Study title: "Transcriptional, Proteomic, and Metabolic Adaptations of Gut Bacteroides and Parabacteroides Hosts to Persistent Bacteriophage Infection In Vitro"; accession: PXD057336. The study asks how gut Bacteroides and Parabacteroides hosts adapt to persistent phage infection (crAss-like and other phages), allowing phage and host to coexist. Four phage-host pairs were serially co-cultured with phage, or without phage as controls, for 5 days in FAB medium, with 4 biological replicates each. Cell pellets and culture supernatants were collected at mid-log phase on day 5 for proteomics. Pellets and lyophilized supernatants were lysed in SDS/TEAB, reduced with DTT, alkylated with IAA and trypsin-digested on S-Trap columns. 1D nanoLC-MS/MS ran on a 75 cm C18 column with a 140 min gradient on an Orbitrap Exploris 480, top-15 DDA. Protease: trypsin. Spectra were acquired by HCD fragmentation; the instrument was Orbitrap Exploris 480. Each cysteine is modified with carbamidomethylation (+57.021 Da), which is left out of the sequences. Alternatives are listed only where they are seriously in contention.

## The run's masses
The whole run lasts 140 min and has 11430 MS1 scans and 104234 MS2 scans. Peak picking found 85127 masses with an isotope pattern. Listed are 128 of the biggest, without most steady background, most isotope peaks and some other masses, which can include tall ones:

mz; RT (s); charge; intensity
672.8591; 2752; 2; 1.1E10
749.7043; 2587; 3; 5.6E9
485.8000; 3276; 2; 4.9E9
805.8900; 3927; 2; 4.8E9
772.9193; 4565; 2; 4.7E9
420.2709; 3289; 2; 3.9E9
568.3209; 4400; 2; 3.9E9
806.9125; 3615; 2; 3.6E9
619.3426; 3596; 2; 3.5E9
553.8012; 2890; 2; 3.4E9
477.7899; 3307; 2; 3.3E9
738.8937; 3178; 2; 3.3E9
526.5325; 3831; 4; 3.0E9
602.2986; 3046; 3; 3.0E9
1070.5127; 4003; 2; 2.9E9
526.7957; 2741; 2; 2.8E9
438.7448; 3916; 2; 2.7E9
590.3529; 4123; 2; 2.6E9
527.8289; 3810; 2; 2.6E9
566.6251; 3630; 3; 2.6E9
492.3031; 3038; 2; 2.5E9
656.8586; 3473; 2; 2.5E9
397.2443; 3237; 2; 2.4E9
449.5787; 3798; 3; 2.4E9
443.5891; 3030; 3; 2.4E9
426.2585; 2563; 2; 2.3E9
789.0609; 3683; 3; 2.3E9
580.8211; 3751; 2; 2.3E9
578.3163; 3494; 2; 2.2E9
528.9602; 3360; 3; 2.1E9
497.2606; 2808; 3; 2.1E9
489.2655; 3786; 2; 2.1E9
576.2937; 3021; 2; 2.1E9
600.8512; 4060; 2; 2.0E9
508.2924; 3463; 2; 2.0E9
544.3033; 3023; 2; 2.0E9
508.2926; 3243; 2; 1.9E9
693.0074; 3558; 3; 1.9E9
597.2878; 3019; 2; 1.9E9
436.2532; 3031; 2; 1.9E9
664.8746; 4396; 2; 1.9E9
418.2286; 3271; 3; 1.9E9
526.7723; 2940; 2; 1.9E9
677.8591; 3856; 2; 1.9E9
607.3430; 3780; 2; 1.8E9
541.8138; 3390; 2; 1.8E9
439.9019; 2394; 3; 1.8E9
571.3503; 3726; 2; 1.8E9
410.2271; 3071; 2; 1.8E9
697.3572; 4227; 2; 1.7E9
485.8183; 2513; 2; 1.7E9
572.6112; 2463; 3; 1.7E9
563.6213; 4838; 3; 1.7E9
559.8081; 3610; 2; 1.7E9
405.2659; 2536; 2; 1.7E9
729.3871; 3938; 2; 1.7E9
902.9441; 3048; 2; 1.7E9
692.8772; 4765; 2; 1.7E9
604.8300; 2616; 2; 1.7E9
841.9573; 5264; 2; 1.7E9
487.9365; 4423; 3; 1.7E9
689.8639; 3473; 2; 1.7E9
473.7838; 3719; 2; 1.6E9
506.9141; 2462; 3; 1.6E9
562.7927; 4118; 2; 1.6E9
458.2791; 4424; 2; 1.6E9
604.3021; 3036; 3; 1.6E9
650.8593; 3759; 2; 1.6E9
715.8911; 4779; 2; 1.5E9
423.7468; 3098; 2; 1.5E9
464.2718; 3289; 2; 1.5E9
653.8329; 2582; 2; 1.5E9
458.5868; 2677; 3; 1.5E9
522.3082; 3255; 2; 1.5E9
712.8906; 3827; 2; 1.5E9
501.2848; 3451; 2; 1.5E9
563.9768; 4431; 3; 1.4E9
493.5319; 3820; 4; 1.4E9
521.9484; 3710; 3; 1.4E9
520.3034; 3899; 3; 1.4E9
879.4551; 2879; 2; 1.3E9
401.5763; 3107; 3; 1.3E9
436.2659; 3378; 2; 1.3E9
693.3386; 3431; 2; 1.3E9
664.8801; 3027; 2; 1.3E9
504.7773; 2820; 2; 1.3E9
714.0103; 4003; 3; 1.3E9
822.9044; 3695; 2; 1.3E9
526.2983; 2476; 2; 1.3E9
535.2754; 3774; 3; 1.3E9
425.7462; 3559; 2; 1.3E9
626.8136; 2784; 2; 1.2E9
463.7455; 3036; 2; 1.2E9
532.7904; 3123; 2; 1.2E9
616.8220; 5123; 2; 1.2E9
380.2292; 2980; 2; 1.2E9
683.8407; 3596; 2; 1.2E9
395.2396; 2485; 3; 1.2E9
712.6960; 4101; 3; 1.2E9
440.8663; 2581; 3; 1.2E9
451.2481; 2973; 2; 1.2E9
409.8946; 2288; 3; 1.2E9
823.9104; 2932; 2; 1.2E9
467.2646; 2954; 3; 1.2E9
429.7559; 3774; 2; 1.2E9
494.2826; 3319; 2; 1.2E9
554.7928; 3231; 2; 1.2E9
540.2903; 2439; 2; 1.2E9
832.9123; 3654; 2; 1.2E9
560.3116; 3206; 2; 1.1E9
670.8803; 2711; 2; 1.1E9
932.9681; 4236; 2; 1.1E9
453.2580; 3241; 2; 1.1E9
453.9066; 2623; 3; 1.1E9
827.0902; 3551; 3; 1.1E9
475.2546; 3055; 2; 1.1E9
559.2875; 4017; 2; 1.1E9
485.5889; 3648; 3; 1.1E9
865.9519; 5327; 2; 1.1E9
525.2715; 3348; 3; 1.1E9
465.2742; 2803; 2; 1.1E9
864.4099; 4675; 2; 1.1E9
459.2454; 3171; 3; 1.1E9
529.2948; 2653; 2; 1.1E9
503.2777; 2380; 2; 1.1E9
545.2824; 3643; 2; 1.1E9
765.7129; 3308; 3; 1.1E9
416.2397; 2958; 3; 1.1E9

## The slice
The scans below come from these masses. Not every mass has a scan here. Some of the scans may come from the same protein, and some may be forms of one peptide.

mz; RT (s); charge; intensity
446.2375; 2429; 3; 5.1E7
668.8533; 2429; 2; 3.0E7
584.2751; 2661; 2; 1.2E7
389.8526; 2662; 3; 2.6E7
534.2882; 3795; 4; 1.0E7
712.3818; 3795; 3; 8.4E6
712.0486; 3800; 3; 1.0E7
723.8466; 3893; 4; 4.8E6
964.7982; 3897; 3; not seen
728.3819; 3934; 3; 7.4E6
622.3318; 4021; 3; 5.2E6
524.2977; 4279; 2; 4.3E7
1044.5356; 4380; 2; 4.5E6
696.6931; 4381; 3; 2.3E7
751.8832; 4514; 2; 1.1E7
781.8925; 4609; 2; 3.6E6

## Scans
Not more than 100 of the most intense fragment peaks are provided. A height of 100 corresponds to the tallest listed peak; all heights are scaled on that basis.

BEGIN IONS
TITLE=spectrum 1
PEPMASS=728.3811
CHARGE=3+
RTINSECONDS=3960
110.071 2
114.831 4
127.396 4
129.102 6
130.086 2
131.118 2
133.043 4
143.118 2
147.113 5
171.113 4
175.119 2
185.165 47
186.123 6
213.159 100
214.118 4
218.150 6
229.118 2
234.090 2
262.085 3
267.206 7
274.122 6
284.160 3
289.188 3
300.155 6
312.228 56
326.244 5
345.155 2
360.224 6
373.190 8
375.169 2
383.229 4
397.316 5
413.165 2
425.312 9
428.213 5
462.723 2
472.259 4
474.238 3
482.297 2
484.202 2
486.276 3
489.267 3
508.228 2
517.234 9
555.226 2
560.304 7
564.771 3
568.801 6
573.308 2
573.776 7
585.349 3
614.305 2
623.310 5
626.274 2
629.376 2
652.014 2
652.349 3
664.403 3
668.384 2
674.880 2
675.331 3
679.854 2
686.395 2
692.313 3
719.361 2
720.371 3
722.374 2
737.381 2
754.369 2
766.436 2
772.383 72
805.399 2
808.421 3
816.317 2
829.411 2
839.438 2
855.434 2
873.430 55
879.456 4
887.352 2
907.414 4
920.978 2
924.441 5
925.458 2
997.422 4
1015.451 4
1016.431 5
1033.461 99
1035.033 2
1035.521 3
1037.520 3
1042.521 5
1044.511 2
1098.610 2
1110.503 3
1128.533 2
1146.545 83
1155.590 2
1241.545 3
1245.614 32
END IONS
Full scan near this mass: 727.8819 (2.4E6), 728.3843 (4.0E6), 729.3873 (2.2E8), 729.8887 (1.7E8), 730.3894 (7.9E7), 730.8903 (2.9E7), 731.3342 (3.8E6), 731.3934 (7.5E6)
Best match: IDLYANRAEELQHQVLNR as its M+1 isotope (prob. 0.35)
Protein: GH3 auxin-responsive promoter (EAJ06_10345, A0A4Q5HG84, Bacteroides intestinalis), if the peptide is right
Fragment assignments: y1 at 175.119, y5 at 629.376, y6 at 766.436, y9^2 at 568.801, y14^2 at 839.438, y15^2 at 920.978, y16^3 at 652.014, y17^2 at 1035.033, b2 at 229.118, y9-NH3^2 at 560.304, b7-NH3 at 829.411, p-NH3^3 at 722.374, imm. H at 110.071, y16^3 isotope at 652.349

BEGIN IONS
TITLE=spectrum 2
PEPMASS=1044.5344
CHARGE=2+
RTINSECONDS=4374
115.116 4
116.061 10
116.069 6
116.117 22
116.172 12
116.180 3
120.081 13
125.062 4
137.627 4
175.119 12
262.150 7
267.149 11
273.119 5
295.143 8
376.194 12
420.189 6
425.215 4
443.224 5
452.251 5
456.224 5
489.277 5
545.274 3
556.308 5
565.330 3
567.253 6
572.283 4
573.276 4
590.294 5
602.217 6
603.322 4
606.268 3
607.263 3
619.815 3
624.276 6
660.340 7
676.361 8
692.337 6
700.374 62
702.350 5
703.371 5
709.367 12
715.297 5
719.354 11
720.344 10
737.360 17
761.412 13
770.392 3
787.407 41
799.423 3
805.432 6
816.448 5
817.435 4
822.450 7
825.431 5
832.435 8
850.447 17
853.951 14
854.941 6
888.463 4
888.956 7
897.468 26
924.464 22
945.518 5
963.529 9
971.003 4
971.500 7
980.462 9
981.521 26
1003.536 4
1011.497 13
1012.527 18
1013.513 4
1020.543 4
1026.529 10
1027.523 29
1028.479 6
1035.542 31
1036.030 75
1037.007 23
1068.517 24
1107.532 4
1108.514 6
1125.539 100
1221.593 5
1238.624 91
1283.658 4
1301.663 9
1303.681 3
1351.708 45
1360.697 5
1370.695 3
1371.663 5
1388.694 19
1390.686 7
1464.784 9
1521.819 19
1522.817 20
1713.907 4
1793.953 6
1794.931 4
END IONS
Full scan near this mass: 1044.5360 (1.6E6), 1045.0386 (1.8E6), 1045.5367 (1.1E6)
Best match: FFSGQGLILGGSHSPNLNSR (prob. 0.99)
Protein: GH3 auxin-responsive promoter (EAJ06_10345, A0A4Q5HG84, Bacteroides intestinalis)
Fragment assignments: y1 at 175.119, y2 at 262.150, y3 at 376.194, y4 at 489.277, y5 at 603.322, y6 at 700.374, y7 at 787.407, y8 at 924.464, y9 at 1011.497, y10 at 1068.517, y11 at 1125.539, y12 at 1238.624, y12^2 at 619.815, y13 at 1351.708, y13^2 at 676.361, y14 at 1464.784, y15 at 1521.819, y15^2 at 761.412, y16^2 at 825.431, y17^2 at 853.951, y18^2 at 897.468, y19^2 at 971.003, b2 at 295.143, b5 at 567.253, b6 at 624.276, b7 at 737.360, b8 at 850.447, b9 at 963.529, b10 at 1020.543, b13 at 1301.663, b14 at 1388.694, y11-H2O at 1107.532, y11-NH3 at 1108.514, y12-NH3 at 1221.593, y18-H2O^2 at 888.463, y18-NH3^2 at 888.956, b6-H2O at 606.268, b7-H2O at 719.354, b8-H2O at 832.435, b9-H2O at 945.518, b13-H2O at 1283.658, b14-H2O at 1370.695, b14-NH3 at 1371.663, a2 at 267.149, a7 at 709.367, a8 at 822.450, a14 at 1360.697, p-NH3^2 at 1036.030, SGQ internal at 273.119, FSGQ internal at 420.189, imm. F at 120.081, y19^2 isotope at 971.500, y15 isotope at 1522.817

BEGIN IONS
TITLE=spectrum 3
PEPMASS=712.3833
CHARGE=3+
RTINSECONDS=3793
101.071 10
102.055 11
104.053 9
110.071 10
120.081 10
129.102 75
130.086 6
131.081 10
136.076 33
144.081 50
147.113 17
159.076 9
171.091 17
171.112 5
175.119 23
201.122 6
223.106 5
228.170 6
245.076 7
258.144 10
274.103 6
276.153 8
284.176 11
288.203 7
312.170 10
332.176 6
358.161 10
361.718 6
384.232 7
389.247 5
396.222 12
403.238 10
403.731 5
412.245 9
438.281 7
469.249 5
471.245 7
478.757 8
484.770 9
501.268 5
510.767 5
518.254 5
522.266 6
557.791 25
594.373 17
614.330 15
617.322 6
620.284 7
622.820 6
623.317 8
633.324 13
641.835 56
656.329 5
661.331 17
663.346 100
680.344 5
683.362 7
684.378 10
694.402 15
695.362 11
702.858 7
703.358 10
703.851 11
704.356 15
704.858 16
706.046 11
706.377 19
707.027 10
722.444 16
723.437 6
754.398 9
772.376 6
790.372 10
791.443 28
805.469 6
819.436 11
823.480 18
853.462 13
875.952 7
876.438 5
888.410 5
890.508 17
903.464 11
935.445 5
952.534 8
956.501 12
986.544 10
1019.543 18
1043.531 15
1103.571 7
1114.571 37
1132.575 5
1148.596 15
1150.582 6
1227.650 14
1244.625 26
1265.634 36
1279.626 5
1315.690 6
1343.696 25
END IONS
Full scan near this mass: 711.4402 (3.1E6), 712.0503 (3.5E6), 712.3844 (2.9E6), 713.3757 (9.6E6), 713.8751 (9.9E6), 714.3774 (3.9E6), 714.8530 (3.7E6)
Best match: NRLPIQTYEEVKPYVER as its M+1 isotope (prob. 0.99)
Protein: GH3 auxin-responsive promoter (EAJ06_10345, A0A4Q5HG84, Bacteroides intestinalis)
Fragment assignments: y1 at 175.119, y5 at 663.346, y5^2 at 332.176, y6 at 791.443, y6^2 at 396.222, y7 at 890.508, y8 at 1019.543, y9 at 1148.596, y10^2 at 656.329, y14^2 at 875.952, b3 at 384.232, b5 at 594.373, b6^2 at 361.718, b7 at 823.480, b7^2 at 412.245, b8 at 986.544, b10 at 1244.625, b10^2 at 622.820, b11 at 1343.696, y8-H2O^2 at 501.268, b7-H2O at 805.469, b7-NH3^2 at 403.731, b8-H2O^2 at 484.770, p-H2O^3 at 706.046, p-NH3^3 at 706.377, EEV internal at 358.161, imm. Q at 101.071, imm. E at 102.055, imm. Y at 136.076, b10^2 isotope at 623.317

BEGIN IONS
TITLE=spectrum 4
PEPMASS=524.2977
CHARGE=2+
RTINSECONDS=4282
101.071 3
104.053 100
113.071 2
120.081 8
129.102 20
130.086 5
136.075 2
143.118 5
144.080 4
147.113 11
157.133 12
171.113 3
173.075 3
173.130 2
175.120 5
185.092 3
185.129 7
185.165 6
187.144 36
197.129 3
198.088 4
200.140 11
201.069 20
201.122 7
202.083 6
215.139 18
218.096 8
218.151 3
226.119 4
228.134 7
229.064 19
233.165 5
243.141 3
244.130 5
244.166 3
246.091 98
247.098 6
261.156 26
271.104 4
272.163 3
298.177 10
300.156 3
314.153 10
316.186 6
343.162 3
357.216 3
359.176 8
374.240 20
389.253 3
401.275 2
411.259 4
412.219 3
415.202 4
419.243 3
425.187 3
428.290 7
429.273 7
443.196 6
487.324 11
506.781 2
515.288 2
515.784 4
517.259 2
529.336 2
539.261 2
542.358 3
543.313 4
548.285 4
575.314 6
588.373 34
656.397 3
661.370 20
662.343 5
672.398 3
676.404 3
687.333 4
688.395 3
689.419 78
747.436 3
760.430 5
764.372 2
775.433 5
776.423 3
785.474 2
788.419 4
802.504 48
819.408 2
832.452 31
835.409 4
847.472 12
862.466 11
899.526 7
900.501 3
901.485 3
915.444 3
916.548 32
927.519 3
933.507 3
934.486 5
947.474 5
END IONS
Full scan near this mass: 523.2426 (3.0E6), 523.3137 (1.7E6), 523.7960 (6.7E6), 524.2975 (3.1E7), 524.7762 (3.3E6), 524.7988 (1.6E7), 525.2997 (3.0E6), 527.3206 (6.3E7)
Best match: MNITTLLNK (prob. 0.99)
Protein: GH3 auxin-responsive promoter (EAJ06_10345, A0A4Q5HG84, Bacteroides intestinalis)
Fragment assignments: y1 at 147.113, y2 at 261.156, y3 at 374.240, y4 at 487.324, y4^2 at 244.166, y5 at 588.373, y6 at 689.419, y7 at 802.504, y8 at 916.548, b2 at 246.091, b3 at 359.176, b8 at 901.485, y1-H2O at 129.102, y1-NH3 at 130.086, y2-NH3 at 244.130, y3-NH3 at 357.216, y6-NH3 at 672.398, y7-NH3 at 785.474, y8-NH3 at 899.526, b2-NH3 at 229.064, b4-NH3 at 443.196, a2 at 218.096, p-H2O^2 at 515.288, p-NH3^2 at 515.784, IT-CO internal at 187.144, IT-H2O internal at 197.129, NI-CO internal at 200.140, IT internal at 215.139, NI internal at 228.134, ITT-H2O internal at 298.177, ITT internal at 316.186, ITTL internal at 429.273, imm. M at 104.053
Probably mixed in: SNSVLEMLR, 2+, precursor 524.78. Ions: y1 at 175.120, b2 at 202.083, y3 at 419.243, y4 at 548.285, y5 at 661.370, y7 at 847.472

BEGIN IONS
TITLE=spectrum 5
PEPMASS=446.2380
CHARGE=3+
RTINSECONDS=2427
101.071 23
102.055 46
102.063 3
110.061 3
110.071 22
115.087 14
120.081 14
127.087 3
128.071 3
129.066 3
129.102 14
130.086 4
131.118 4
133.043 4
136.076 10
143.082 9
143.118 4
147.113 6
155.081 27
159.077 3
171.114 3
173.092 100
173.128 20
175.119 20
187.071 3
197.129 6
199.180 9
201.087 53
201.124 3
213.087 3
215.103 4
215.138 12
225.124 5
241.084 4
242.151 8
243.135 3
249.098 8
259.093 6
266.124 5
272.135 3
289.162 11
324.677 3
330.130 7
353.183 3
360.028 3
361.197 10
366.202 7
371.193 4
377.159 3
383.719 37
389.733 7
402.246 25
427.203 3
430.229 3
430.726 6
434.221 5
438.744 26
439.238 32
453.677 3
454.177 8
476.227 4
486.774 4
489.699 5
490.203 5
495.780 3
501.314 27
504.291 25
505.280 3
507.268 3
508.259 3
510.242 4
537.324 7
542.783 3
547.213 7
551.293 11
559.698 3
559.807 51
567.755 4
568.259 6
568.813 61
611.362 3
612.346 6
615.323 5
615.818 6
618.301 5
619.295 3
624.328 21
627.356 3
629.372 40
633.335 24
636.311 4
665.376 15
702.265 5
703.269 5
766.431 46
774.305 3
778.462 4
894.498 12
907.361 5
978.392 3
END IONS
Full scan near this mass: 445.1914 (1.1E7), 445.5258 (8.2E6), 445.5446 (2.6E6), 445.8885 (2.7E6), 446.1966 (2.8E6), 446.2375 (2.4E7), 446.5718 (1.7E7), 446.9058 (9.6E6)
Best match: AEELQHQVLNR (prob. 0.99)
Protein: GH3 auxin-responsive promoter (EAJ06_10345, A0A4Q5HG84, Bacteroides intestinalis)
Fragment assignments: y1 at 175.119, y2 at 289.162, y3 at 402.246, y4 at 501.314, y5 at 629.372, y6 at 766.431, y6^2 at 383.719, y7 at 894.498, y8^2 at 504.291, y9^2 at 568.813, y10^2 at 633.335, b2 at 201.087, b3 at 330.130, y2-NH3 at 272.135, y5-NH3 at 612.346, y7-NH3^2 at 439.238, y8-NH3^2 at 495.780, y9-H2O^2 at 559.807, y10-H2O^2 at 624.328, a2 at 173.092, EL-CO internal at 215.138, EL-H2O internal at 225.124, EE-H2O internal at 241.084, EL internal at 243.135, EE internal at 259.093, QH internal at 266.124, ELQ-H2O internal at 353.183, ELQ internal at 371.193, LQHQ internal at 507.268, imm. Q at 101.071, imm. E at 102.055, imm. H at 110.071
Probably mixed in: AAVDAGFCDHDR, 3+, precursor 445.19. Ions: b2 at 143.082, b3 at 242.151, y3 at 427.203, y5 at 702.265, b9 at 907.361

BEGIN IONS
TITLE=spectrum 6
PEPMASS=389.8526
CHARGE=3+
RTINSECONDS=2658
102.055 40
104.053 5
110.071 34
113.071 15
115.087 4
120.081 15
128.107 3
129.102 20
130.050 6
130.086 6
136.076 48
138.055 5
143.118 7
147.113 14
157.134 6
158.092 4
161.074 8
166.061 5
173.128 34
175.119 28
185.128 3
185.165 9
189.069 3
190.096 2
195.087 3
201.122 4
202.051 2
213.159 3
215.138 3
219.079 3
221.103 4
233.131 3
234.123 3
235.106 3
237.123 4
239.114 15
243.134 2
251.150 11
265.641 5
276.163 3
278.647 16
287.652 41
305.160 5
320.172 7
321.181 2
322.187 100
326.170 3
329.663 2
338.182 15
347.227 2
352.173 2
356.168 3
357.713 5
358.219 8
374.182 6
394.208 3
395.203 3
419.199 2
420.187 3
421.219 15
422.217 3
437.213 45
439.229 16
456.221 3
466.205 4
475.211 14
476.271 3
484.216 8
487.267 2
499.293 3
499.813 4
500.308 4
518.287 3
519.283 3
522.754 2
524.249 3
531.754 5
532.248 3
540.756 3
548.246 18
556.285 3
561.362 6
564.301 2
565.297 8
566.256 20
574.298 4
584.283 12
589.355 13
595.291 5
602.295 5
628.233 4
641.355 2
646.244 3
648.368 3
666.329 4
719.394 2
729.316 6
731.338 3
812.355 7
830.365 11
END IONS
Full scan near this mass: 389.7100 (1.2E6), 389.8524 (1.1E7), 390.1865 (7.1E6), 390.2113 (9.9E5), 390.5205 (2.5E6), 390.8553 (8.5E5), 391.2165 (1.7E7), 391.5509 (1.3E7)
Best match: SIHTYEDFR (prob. 0.99)
Protein: GH3 auxin-responsive promoter (EAJ06_10345, A0A4Q5HG84, Bacteroides intestinalis)
Fragment assignments: y1 at 175.119, y2 at 322.187, y3 at 437.213, y4 at 566.256, y5 at 729.316, y6 at 830.365, y7^2 at 484.216, y8^2 at 540.756, b2 at 201.122, b3 at 338.182, b4 at 439.229, b5 at 602.295, b6 at 731.338, y1-NH3 at 158.092, y2-NH3 at 305.160, y3-H2O at 419.199, y3-NH3 at 420.187, y4-H2O at 548.246, y6-H2O at 812.355, y7-H2O^2 at 475.211, y8-H2O^2 at 531.754, y8-NH3^2 at 532.248, b3-H2O at 320.172, b4-H2O at 421.219, b5-H2O at 584.283, a2 at 173.128, a5 at 574.298, HT-H2O internal at 221.103, HT internal at 239.114, IH internal at 251.150, imm. E at 102.055, imm. H at 110.071, imm. F at 120.081, imm. Y at 136.076

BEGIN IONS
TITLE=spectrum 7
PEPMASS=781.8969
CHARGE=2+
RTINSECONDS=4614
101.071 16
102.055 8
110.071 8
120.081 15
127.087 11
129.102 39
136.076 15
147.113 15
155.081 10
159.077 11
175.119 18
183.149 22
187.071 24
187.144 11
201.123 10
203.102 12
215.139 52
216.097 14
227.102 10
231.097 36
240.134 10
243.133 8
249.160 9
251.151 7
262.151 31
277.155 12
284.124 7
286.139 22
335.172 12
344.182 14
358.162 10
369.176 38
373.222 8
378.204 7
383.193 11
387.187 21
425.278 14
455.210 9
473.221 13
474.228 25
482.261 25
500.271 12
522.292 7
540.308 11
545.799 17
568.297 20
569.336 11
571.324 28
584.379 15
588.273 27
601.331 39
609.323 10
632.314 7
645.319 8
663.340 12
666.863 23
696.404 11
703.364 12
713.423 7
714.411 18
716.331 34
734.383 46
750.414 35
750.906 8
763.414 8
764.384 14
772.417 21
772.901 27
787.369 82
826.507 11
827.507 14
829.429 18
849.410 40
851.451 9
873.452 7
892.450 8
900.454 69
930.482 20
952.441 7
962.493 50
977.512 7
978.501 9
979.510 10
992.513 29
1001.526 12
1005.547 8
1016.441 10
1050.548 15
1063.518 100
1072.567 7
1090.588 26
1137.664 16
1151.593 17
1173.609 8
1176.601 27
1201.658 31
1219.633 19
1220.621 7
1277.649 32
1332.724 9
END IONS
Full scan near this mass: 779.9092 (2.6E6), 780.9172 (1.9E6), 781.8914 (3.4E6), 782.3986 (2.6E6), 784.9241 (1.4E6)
Best match: DAVTLYLAQNPDSR (prob. 0.99)
Protein: GH3 auxin-responsive promoter (EAJ06_10345, A0A4Q5HG84, Bacteroides intestinalis)
Fragment assignments: y1 at 175.119, y2 at 262.151, y4 at 474.228, y5 at 588.273, y6 at 716.331, y7 at 787.369, y8 at 900.454, y9 at 1063.518, y10 at 1176.601, y11 at 1277.649, b2 at 187.071, b3 at 286.139, b4 at 387.187, b5 at 500.271, b6 at 663.340, b4-H2O at 369.176, b5-H2O at 482.261, b6-H2O at 645.319, a2 at 159.077, TLY internal at 378.204, imm. Q at 101.071, imm. Y at 136.076
Probably mixed in: GPEQTAQEIGEYLK, 2+, precursor 781.89. Ions: y1 at 147.113, b2 at 155.081, b3 at 284.124, y5 at 609.323, y7 at 851.451, y8 at 979.510, y9 at 1050.548, y10 at 1151.593

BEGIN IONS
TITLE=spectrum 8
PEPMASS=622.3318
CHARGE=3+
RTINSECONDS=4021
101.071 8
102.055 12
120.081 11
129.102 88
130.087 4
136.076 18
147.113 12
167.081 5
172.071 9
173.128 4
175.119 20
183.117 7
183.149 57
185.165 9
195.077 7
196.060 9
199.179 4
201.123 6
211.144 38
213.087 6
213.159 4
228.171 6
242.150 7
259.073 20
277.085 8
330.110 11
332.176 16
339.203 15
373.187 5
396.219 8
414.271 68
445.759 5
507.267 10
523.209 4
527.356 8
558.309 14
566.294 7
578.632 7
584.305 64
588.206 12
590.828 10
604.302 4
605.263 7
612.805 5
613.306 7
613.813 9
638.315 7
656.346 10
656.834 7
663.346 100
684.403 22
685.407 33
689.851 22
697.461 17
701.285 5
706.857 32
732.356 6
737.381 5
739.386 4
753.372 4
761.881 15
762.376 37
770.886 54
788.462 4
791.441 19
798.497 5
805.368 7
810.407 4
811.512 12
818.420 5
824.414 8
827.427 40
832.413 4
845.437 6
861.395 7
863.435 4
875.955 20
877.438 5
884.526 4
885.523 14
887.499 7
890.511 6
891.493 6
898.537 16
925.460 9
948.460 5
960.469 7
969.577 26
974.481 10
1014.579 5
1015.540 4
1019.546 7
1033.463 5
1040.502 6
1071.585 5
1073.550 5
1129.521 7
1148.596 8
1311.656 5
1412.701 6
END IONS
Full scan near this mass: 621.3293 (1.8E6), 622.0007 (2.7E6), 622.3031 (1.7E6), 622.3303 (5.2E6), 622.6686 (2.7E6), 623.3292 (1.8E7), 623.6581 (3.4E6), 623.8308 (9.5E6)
Best match: LPIQTYEEVKPYVER as its M+1 isotope (prob. 0.99)
Protein: GH3 auxin-responsive promoter (EAJ06_10345, A0A4Q5HG84, Bacteroides intestinalis)
Fragment assignments: y1 at 175.119, y4 at 566.294, y5 at 663.346, y5^2 at 332.176, y6 at 791.441, y6^2 at 396.219, y7 at 890.511, y7^2 at 445.759, y8 at 1019.546, y9 at 1148.596, y10 at 1311.656, y11 at 1412.701, y11^2 at 706.857, y12^2 at 770.886, y13^2 at 827.427, y14^2 at 875.955, y14^3 at 584.305, b2 at 211.144, b7 at 845.437, b8 at 974.481, b9 at 1073.550, y12-H2O^2 at 761.881, y12-NH3^2 at 762.376, y13-H2O^2 at 818.420, a2 at 183.149, VK internal at 228.171, IQ internal at 242.150, PIQ internal at 339.203, PIQTYE internal at 732.356, imm. Q at 101.071, imm. E at 102.055, imm. Y at 136.076

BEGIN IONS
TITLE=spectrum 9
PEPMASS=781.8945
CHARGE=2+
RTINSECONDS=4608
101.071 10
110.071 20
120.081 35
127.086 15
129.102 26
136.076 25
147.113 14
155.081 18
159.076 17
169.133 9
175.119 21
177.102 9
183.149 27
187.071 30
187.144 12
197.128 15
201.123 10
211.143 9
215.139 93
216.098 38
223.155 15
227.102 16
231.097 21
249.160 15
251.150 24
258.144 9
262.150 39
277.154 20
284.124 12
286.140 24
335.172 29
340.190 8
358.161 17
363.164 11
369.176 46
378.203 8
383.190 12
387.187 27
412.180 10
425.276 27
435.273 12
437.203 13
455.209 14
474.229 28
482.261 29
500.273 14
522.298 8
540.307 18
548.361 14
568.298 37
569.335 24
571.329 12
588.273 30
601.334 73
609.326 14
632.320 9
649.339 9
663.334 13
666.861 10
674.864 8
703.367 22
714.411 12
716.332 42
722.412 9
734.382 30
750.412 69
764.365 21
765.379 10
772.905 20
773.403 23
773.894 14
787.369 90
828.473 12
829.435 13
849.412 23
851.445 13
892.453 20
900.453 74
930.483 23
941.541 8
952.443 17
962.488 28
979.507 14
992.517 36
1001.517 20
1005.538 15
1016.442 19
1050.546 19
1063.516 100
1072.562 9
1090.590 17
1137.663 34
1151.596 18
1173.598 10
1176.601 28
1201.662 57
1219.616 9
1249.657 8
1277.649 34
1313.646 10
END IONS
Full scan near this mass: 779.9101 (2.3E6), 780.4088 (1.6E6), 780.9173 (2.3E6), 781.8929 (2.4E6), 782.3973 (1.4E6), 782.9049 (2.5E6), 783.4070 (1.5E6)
The same precursor as scan 7 and at about the same time. Shared peaks include scan 7's y4, y5, y6, y7, y8, y9, y10 and y11.
Best match: DAVTLYLAQNPDSR (prob. 0.99)
Protein: GH3 auxin-responsive promoter (EAJ06_10345, A0A4Q5HG84, Bacteroides intestinalis)
Fragment assignments: y1 at 175.119, y2 at 262.150, y4 at 474.229, y5 at 588.273, y6 at 716.332, y7 at 787.369, y8 at 900.453, y9 at 1063.516, y10 at 1176.601, y11 at 1277.649, b2 at 187.071, b3 at 286.140, b4 at 387.187, b5 at 500.273, b6 at 663.334, b4-H2O at 369.176, b5-H2O at 482.261, a2 at 159.076, a3 at 258.144, TLY internal at 378.203, imm. Q at 101.071, imm. Y at 136.076
Probably mixed in: GPEQTAQEIGEYLK, 2+, precursor 781.89. Ions: y1 at 147.113, b2 at 155.081, b3 at 284.124, b4 at 412.180, y5 at 609.326, y6 at 722.412, y7 at 851.445, y8 at 979.507, y9 at 1050.546, y10 at 1151.596

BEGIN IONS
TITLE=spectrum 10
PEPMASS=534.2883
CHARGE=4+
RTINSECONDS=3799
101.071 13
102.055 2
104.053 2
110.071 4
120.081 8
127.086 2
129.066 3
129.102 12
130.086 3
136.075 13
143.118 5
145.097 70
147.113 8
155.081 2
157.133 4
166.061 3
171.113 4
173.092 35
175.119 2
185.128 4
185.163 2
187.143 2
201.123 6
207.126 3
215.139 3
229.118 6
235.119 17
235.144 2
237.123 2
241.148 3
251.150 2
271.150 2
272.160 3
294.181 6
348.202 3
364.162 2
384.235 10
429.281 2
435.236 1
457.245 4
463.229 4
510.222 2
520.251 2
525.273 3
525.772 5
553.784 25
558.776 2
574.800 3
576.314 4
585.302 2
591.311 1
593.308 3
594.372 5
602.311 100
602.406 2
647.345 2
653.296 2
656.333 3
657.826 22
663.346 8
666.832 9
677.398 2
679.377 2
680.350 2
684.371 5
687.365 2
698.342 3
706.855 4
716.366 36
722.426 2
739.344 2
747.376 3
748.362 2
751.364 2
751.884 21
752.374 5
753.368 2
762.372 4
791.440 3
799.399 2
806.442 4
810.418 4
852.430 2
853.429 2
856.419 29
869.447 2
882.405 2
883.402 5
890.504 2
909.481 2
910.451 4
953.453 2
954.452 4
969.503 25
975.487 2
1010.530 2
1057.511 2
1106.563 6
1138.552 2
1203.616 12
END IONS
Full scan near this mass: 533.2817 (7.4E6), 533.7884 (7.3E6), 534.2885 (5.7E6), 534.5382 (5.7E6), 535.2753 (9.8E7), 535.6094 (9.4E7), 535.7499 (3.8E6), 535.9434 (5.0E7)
Best match: NRLPIQTYEEVKPYVER (prob. 0.90)
Protein: GH3 auxin-responsive promoter (EAJ06_10345, A0A4Q5HG84, Bacteroides intestinalis)
Fragment assignments: y1 at 175.119, y5 at 663.346, y6 at 791.440, y7 at 890.504, y9^2 at 574.800, y10^2 at 656.333, y11^2 at 706.855, b2 at 271.150, b3 at 384.235, b4^2 at 241.148, b5 at 594.372, b6 at 722.426, y11-NH3^2 at 698.342, y12-NH3^2 at 762.372, imm. Q at 101.071, imm. E at 102.055, imm. Y at 136.075
Probably mixed in: TAVEPHIGDVQYFK, 3+, precursor 535.27. Ions: y1 at 147.113, b2 at 173.092, b3 at 272.160, y2 at 294.181, y3 at 457.245, y4 at 585.302, y5 at 684.371, y6 at 799.399, y7 at 856.419, y8 at 969.503, y9 at 1106.563, y10 at 1203.616

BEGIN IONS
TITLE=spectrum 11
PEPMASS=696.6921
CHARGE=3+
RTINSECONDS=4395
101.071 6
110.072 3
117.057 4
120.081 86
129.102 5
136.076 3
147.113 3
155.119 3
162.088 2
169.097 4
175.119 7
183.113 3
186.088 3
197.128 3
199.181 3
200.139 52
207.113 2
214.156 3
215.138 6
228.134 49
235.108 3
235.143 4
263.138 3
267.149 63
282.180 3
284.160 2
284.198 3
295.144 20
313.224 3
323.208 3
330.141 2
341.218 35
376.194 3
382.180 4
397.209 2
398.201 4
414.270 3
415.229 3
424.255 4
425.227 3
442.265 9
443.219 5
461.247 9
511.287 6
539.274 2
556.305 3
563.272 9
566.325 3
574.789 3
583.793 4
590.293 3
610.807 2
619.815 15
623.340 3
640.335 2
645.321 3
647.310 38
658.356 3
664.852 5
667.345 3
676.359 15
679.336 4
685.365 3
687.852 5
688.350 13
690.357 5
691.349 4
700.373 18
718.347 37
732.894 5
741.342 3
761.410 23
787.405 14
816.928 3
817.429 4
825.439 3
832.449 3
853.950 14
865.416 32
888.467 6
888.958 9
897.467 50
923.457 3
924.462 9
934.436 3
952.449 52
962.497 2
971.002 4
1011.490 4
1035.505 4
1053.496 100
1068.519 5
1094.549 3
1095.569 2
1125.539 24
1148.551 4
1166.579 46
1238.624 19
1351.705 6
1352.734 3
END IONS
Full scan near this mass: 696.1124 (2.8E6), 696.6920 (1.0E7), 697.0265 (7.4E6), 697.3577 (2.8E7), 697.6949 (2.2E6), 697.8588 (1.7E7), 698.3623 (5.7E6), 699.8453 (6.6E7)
The same neutral mass as scan 2, in a different charge state and at about the same time. Recurring here: that scan's y12^2, y13, y13^2, y15^2, y16^2, y17^2, y18^2 and y19^2.
Best match: FFSGQGLILGGSHSPNLNSR (prob. 0.99)
Protein: GH3 auxin-responsive promoter (EAJ06_10345, A0A4Q5HG84, Bacteroides intestinalis)
Fragment assignments: y1 at 175.119, y3 at 376.194, y6 at 700.373, y7 at 787.405, y8 at 924.462, y9 at 1011.490, y10 at 1068.519, y11 at 1125.539, y11^2 at 563.272, y12 at 1238.624, y12^2 at 619.815, y13 at 1351.705, y13^2 at 676.359, y14^2 at 732.894, y15^2 at 761.410, y16^2 at 825.439, y17^2 at 853.950, y18^2 at 897.467, y19^2 at 971.002, b2 at 295.144, b3 at 382.180, y12-H2O^2 at 610.807, y13-H2O^2 at 667.345, y16-NH3^2 at 816.928, y18-H2O^2 at 888.467, y18-NH3^2 at 888.958, y19-NH3^2 at 962.497, a2 at 267.149, GQ internal at 186.088, FS-CO internal at 207.113, FS internal at 235.108, GLI internal at 284.198, SGQG internal at 330.141, imm. Q at 101.071, imm. H at 110.072, imm. F at 120.081, y16-NH3^2 isotope at 817.429
Probably mixed in: NLLTSFAGESQAR, 2+, precursor 697.36. Ions: b2 at 228.134, b3 at 341.218, b4 at 442.265, y4 at 461.247, y5 at 590.293, y6 at 647.310, y7 at 718.347, y8 at 865.416, y9 at 952.449, y10 at 1053.496, b11 at 1148.551, y11 at 1166.579

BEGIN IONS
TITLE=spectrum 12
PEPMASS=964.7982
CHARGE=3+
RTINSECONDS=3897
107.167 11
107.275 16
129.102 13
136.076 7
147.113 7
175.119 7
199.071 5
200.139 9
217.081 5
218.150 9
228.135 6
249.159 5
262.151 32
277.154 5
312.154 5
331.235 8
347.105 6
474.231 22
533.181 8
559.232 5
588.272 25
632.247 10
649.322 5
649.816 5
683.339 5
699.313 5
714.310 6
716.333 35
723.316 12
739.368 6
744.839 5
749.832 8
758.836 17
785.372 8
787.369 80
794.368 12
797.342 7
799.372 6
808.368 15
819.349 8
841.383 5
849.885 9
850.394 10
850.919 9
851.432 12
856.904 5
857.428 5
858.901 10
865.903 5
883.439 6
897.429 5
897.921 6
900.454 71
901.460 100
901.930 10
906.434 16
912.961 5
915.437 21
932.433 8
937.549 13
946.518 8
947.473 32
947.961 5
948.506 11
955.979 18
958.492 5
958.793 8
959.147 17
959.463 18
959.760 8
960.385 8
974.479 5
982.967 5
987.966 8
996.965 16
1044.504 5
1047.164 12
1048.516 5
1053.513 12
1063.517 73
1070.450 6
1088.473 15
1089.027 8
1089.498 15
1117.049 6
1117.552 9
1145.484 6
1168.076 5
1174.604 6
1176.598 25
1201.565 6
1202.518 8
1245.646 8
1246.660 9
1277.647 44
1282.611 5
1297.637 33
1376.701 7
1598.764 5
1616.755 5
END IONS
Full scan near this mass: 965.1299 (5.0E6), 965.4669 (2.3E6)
Compared with scan 7, this peptide measures about 1329.59 Da heavier. The peaks in common include scan 7's y4, y5, y6, y7, y8, y9, y10 and y11.
Best match: ESLNDTHYQGGKDAVTLYLAQNPDSR (prob. 0.99)
Protein: GH3 auxin-responsive promoter (EAJ06_10345, A0A4Q5HG84, Bacteroides intestinalis)
Fragment assignments: y1 at 175.119, y2 at 262.151, y4 at 474.231, y5 at 588.272, y6 at 716.333, y7 at 787.369, y8 at 900.454, y9 at 1063.517, y10 at 1176.598, y11 at 1277.647, y12 at 1376.701, y19^2 at 1048.516, y20^2 at 1117.049, b2 at 217.081, b5 at 559.232, b7 at 797.342, b9 at 1088.473, b10 at 1145.484, b11 at 1202.518, b13^2 at 723.316, b14^2 at 758.836, b15^2 at 808.368, b16^2 at 858.901, b17^2 at 915.437, b18^2 at 996.965, b19^2 at 1053.513, b20^2 at 1089.027, y6-NH3 at 699.313, b2-H2O at 199.071, b3-H2O at 312.154, b9-H2O at 1070.450, b13-H2O^2 at 714.310, b14-H2O^2 at 749.832, b15-H2O^2 at 799.372, b16-H2O^2 at 849.885, b17-H2O^2 at 906.434, b18-H2O^2 at 987.966, b19-H2O^2 at 1044.504, b22-NH3^2 at 1201.565, p-H2O^3 at 958.793, LN-CO internal at 200.139, LN internal at 228.135, LY-CO internal at 249.159, LY internal at 277.154, imm. Y at 136.076, b16-H2O^2 isotope at 850.394, y20^2 isotope at 1117.552

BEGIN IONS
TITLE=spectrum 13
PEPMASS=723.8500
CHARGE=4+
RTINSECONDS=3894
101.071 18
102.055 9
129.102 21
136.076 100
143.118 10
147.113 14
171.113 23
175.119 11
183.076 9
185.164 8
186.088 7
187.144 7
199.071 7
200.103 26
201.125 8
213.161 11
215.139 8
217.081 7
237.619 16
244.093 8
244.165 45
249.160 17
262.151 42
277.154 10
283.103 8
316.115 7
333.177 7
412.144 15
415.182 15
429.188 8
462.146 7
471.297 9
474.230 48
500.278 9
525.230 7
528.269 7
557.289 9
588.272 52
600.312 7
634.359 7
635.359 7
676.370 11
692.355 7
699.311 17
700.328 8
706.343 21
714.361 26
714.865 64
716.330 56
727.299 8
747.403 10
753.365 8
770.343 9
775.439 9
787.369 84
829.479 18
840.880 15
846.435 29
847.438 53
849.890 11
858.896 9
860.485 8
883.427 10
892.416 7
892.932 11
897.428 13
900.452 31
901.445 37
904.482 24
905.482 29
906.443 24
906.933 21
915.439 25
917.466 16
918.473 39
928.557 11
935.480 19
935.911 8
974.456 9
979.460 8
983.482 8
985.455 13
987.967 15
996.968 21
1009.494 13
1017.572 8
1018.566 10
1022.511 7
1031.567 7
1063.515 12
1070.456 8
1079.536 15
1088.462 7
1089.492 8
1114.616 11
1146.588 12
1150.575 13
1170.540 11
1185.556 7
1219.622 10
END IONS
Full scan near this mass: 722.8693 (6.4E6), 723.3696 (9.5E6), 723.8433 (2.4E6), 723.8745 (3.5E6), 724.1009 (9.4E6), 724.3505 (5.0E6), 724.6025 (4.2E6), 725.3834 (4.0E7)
Same neutral mass as scan 12, in a different charge state and at about the same time. Recurring here: scan 12's y1, y2, y4, y5, y6, y7, y8 and y9.
Best match: ESLNDTHYQGGKDAVTLYLAQNPDSR (prob. 0.90)
Protein: GH3 auxin-responsive promoter (EAJ06_10345, A0A4Q5HG84, Bacteroides intestinalis)
Fragment assignments: y1 at 175.119, y2 at 262.151, y4 at 474.230, y4^2 at 237.619, y5 at 588.272, y6 at 716.330, y7 at 787.369, y8 at 900.452, y9 at 1063.515, b2 at 217.081, b9 at 1088.462, b16^2 at 858.896, b17^2 at 915.439, b18^2 at 996.968, y6-NH3 at 699.311, y7-NH3 at 770.343, y8-NH3 at 883.427, b2-H2O at 199.071, b9-H2O at 1070.456, b16-H2O^2 at 849.890, b18-H2O^2 at 987.967, a1 at 102.055, HYQ internal at 429.188, imm. Q at 101.071, imm. Y at 136.076
Probably mixed in: VAEDIAPDYPNLK, 2+, precursor 722.87. Ions: y1 at 147.113, b2 at 171.113, b4 at 415.182, b5 at 528.269, y5 at 634.359, y7 at 846.435, y8 at 917.466

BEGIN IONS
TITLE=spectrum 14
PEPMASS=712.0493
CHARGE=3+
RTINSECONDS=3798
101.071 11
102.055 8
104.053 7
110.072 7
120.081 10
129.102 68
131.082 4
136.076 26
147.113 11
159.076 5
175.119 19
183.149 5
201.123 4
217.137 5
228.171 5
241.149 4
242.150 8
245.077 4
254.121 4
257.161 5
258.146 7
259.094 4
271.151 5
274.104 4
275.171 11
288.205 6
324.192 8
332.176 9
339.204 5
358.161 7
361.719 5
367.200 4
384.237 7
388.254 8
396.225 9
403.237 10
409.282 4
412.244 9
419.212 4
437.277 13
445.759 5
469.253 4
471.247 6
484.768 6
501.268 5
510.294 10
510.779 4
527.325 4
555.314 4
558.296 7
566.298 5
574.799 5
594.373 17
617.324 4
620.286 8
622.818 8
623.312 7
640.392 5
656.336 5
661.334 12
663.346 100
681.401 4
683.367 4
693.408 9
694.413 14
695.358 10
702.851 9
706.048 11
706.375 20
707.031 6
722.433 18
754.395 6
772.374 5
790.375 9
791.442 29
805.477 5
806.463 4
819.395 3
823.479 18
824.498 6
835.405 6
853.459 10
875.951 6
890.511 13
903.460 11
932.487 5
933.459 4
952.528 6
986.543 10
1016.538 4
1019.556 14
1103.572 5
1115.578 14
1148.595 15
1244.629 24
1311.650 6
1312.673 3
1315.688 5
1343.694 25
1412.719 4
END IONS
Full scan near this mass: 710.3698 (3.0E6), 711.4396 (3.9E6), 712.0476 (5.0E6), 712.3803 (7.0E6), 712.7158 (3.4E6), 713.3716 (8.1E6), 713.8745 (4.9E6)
Same neutral mass as scan 10, at another charge and at about the same time. Recurring here: scan 10's b5, b6, y1, y5, y6, y7, y9^2 and y10^2.
Best match: NRLPIQTYEEVKPYVER (prob. 0.99)
Protein: GH3 auxin-responsive promoter (EAJ06_10345, A0A4Q5HG84, Bacteroides intestinalis)
Fragment assignments: y1 at 175.119, y4 at 566.298, y5 at 663.346, y5^2 at 332.176, y6 at 791.442, y6^2 at 396.225, y7 at 890.511, y7^2 at 445.759, y8 at 1019.556, y9 at 1148.595, y9^2 at 574.799, y10 at 1311.650, y10^2 at 656.336, y11 at 1412.719, y14^2 at 875.951, y15^2 at 932.487, b2 at 271.151, b3 at 384.237, b4^2 at 241.149, b5 at 594.373, b6 at 722.433, b6^2 at 361.719, b7 at 823.479, b7^2 at 412.244, b8 at 986.543, b9 at 1115.578, b9^2 at 558.296, b10 at 1244.629, b10^2 at 622.818, b11 at 1343.694, y8-H2O^2 at 501.268, b2-NH3 at 254.121, b7-H2O at 805.477, b7-NH3 at 806.463, b8-H2O^2 at 484.768, p-H2O^3 at 706.048, p-NH3^3 at 706.375, VK internal at 228.171, IQ internal at 242.150, EE internal at 259.094, PIQ internal at 339.204, EEV internal at 358.161, imm. Q at 101.071, imm. E at 102.055, imm. Y at 136.076
Probably mixed in: TSMSLIEPGCTVK, 2+, precursor 711.85. Ions: y1 at 147.113, y6 at 661.334, y7 at 790.375, y8 at 903.460, y10 at 1103.572

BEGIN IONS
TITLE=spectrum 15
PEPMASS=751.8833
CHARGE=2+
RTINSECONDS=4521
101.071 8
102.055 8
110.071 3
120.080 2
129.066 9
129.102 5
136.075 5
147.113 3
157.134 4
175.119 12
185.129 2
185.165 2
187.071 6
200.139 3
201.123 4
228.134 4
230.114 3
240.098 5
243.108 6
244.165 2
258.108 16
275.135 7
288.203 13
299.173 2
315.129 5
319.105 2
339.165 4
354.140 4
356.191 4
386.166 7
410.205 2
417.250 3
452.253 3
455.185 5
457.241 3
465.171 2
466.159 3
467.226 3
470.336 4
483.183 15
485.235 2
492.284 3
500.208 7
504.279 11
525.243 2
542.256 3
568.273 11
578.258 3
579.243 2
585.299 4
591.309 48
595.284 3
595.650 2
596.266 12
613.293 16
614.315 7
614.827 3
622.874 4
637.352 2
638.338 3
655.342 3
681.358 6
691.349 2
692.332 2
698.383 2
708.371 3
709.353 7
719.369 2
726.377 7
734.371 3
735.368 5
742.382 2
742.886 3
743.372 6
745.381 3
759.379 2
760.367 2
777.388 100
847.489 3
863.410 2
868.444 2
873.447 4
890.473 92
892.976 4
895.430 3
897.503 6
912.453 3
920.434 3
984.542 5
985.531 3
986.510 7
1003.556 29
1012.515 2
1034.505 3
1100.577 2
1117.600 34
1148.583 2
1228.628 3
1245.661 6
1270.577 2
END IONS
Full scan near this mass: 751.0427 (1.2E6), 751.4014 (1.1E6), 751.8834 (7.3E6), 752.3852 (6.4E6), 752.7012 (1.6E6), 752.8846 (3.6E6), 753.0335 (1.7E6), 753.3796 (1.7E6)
Best match: AGEQNLLWSSEIR (prob. 0.99)
Protein: GH3 auxin-responsive promoter (EAJ06_10345, A0A4Q5HG84, Bacteroides intestinalis)
Fragment assignments: y1 at 175.119, y2 at 288.203, y3 at 417.250, y4 at 504.279, y5 at 591.309, y6 at 777.388, y7 at 890.473, y8 at 1003.556, y9 at 1117.600, y10 at 1245.661, b2 at 129.066, b3 at 258.108, b4 at 386.166, b5 at 500.208, b6 at 613.293, b7 at 726.377, b8 at 912.453, y6-H2O at 759.379, y6-NH3 at 760.367, y7-NH3 at 873.447, y9-NH3 at 1100.577, y10-NH3 at 1228.628, b3-H2O at 240.098, b5-NH3 at 483.183, b6-H2O at 595.284, b6-NH3 at 596.266, b7-H2O at 708.371, b7-NH3 at 709.353, b8-NH3 at 895.430, a2 at 101.071, a3 at 230.114, a6 at 585.299, a7 at 698.383, p-NH3^2 at 743.372, GE internal at 187.071, NL-CO internal at 200.139, NL internal at 228.134, QN internal at 243.108, GEQ internal at 315.129, QNL internal at 356.191, EQNL internal at 485.235, imm. E at 102.055

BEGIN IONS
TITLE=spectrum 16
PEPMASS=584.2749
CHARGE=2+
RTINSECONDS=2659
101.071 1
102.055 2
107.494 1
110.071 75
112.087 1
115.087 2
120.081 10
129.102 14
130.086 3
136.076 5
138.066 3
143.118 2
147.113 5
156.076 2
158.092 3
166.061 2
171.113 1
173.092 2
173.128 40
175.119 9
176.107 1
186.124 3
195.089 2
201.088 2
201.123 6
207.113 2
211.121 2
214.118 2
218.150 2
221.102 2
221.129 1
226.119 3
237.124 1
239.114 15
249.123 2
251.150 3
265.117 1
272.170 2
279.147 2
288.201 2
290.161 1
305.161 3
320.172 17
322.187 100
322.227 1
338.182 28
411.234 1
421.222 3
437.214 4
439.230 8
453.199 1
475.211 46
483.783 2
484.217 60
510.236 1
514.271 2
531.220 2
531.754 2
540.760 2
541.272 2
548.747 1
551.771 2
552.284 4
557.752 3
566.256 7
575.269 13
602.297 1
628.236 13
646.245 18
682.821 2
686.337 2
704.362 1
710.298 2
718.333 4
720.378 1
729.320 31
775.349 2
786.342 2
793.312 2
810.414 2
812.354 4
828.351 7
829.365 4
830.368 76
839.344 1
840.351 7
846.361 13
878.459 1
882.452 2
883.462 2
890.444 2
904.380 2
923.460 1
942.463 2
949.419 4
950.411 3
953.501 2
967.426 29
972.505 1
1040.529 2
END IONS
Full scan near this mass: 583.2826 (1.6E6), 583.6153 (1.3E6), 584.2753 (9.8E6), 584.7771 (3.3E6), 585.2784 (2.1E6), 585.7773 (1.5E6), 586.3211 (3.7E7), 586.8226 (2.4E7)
Same neutral mass as scan 6, at another charge and at about the same time. The peaks in common include that scan's y1, y2, y3, y4, y5, y6, y7^2 and y8^2.
Best match: SIHTYEDFR (prob. 0.99)
Protein: GH3 auxin-responsive promoter (EAJ06_10345, A0A4Q5HG84, Bacteroides intestinalis)
Fragment assignments: y1 at 175.119, y2 at 322.187, y3 at 437.214, y4 at 566.256, y5 at 729.320, y6 at 830.368, y7 at 967.426, y7^2 at 484.217, y8^2 at 540.760, b2 at 201.123, b3 at 338.182, b4 at 439.230, b5 at 602.297, b7 at 846.361, y1-NH3 at 158.092, y2-NH3 at 305.161, y6-H2O at 812.354, y7-H2O at 949.419, y7-H2O^2 at 475.211, y8-H2O^2 at 531.754, b3-H2O at 320.172, b4-H2O at 421.222, b7-H2O at 828.351, a2 at 173.128, a4 at 411.234, p-H2O^2 at 575.269, HT-CO internal at 211.121, HT-H2O internal at 221.102, TY-CO internal at 237.124, HT internal at 239.114, IH internal at 251.150, TY internal at 265.117, HTYE internal at 531.220, imm. E at 102.055, imm. H at 110.071, imm. R-NH3 at 112.087, imm. F at 120.081, imm. Y at 136.076

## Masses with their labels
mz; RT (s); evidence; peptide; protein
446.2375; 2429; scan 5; AEELQHQVLNR; GH3 auxin-responsive promoter (A0A4Q5HG84)
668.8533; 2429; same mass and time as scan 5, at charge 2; AEELQHQVLNR; GH3 auxin-responsive promoter (A0A4Q5HG84)
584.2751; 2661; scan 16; SIHTYEDFR; GH3 auxin-responsive promoter (A0A4Q5HG84)
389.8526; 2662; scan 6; SIHTYEDFR; GH3 auxin-responsive promoter (A0A4Q5HG84)
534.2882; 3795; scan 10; NRLPIQTYEEVKPYVER; GH3 auxin-responsive promoter (A0A4Q5HG84)
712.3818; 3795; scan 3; NRLPIQTYEEVKPYVER as its M+1 isotope; GH3 auxin-responsive promoter (A0A4Q5HG84)
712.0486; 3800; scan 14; NRLPIQTYEEVKPYVER; GH3 auxin-responsive promoter (A0A4Q5HG84)
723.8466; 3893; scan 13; ESLNDTHYQGGKDAVTLYLAQNPDSR; GH3 auxin-responsive promoter (A0A4Q5HG84)
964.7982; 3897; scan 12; ESLNDTHYQGGKDAVTLYLAQNPDSR; GH3 auxin-responsive promoter (A0A4Q5HG84)
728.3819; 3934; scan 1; IDLYANRAEELQHQVLNR as its M+1 isotope (only a guess); GH3 auxin-responsive promoter (A0A4Q5HG84), if the peptide is right
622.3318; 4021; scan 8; LPIQTYEEVKPYVER as its M+1 isotope; GH3 auxin-responsive promoter (A0A4Q5HG84)
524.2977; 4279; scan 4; MNITTLLNK; GH3 auxin-responsive promoter (A0A4Q5HG84)
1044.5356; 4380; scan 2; FFSGQGLILGGSHSPNLNSR; GH3 auxin-responsive promoter (A0A4Q5HG84)
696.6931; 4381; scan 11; FFSGQGLILGGSHSPNLNSR; GH3 auxin-responsive promoter (A0A4Q5HG84)
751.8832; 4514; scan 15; AGEQNLLWSSEIR; GH3 auxin-responsive promoter (A0A4Q5HG84)
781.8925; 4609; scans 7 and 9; DAVTLYLAQNPDSR; GH3 auxin-responsive promoter (A0A4Q5HG84)

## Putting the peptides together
- Scans 2, 3, 4, 5, 6, 7, 8, 9, 10, 11, 12, 13, 14, 15 and 16: 9 peptides of GH3 auxin-responsive promoter (EAJ06_10345, A0A4Q5HG84, Bacteroides intestinalis). These scans cover residues 1-9, 26-36, 54-79, 82-94 and 115-160 of its 503 residues. Scan 1 may belong here too.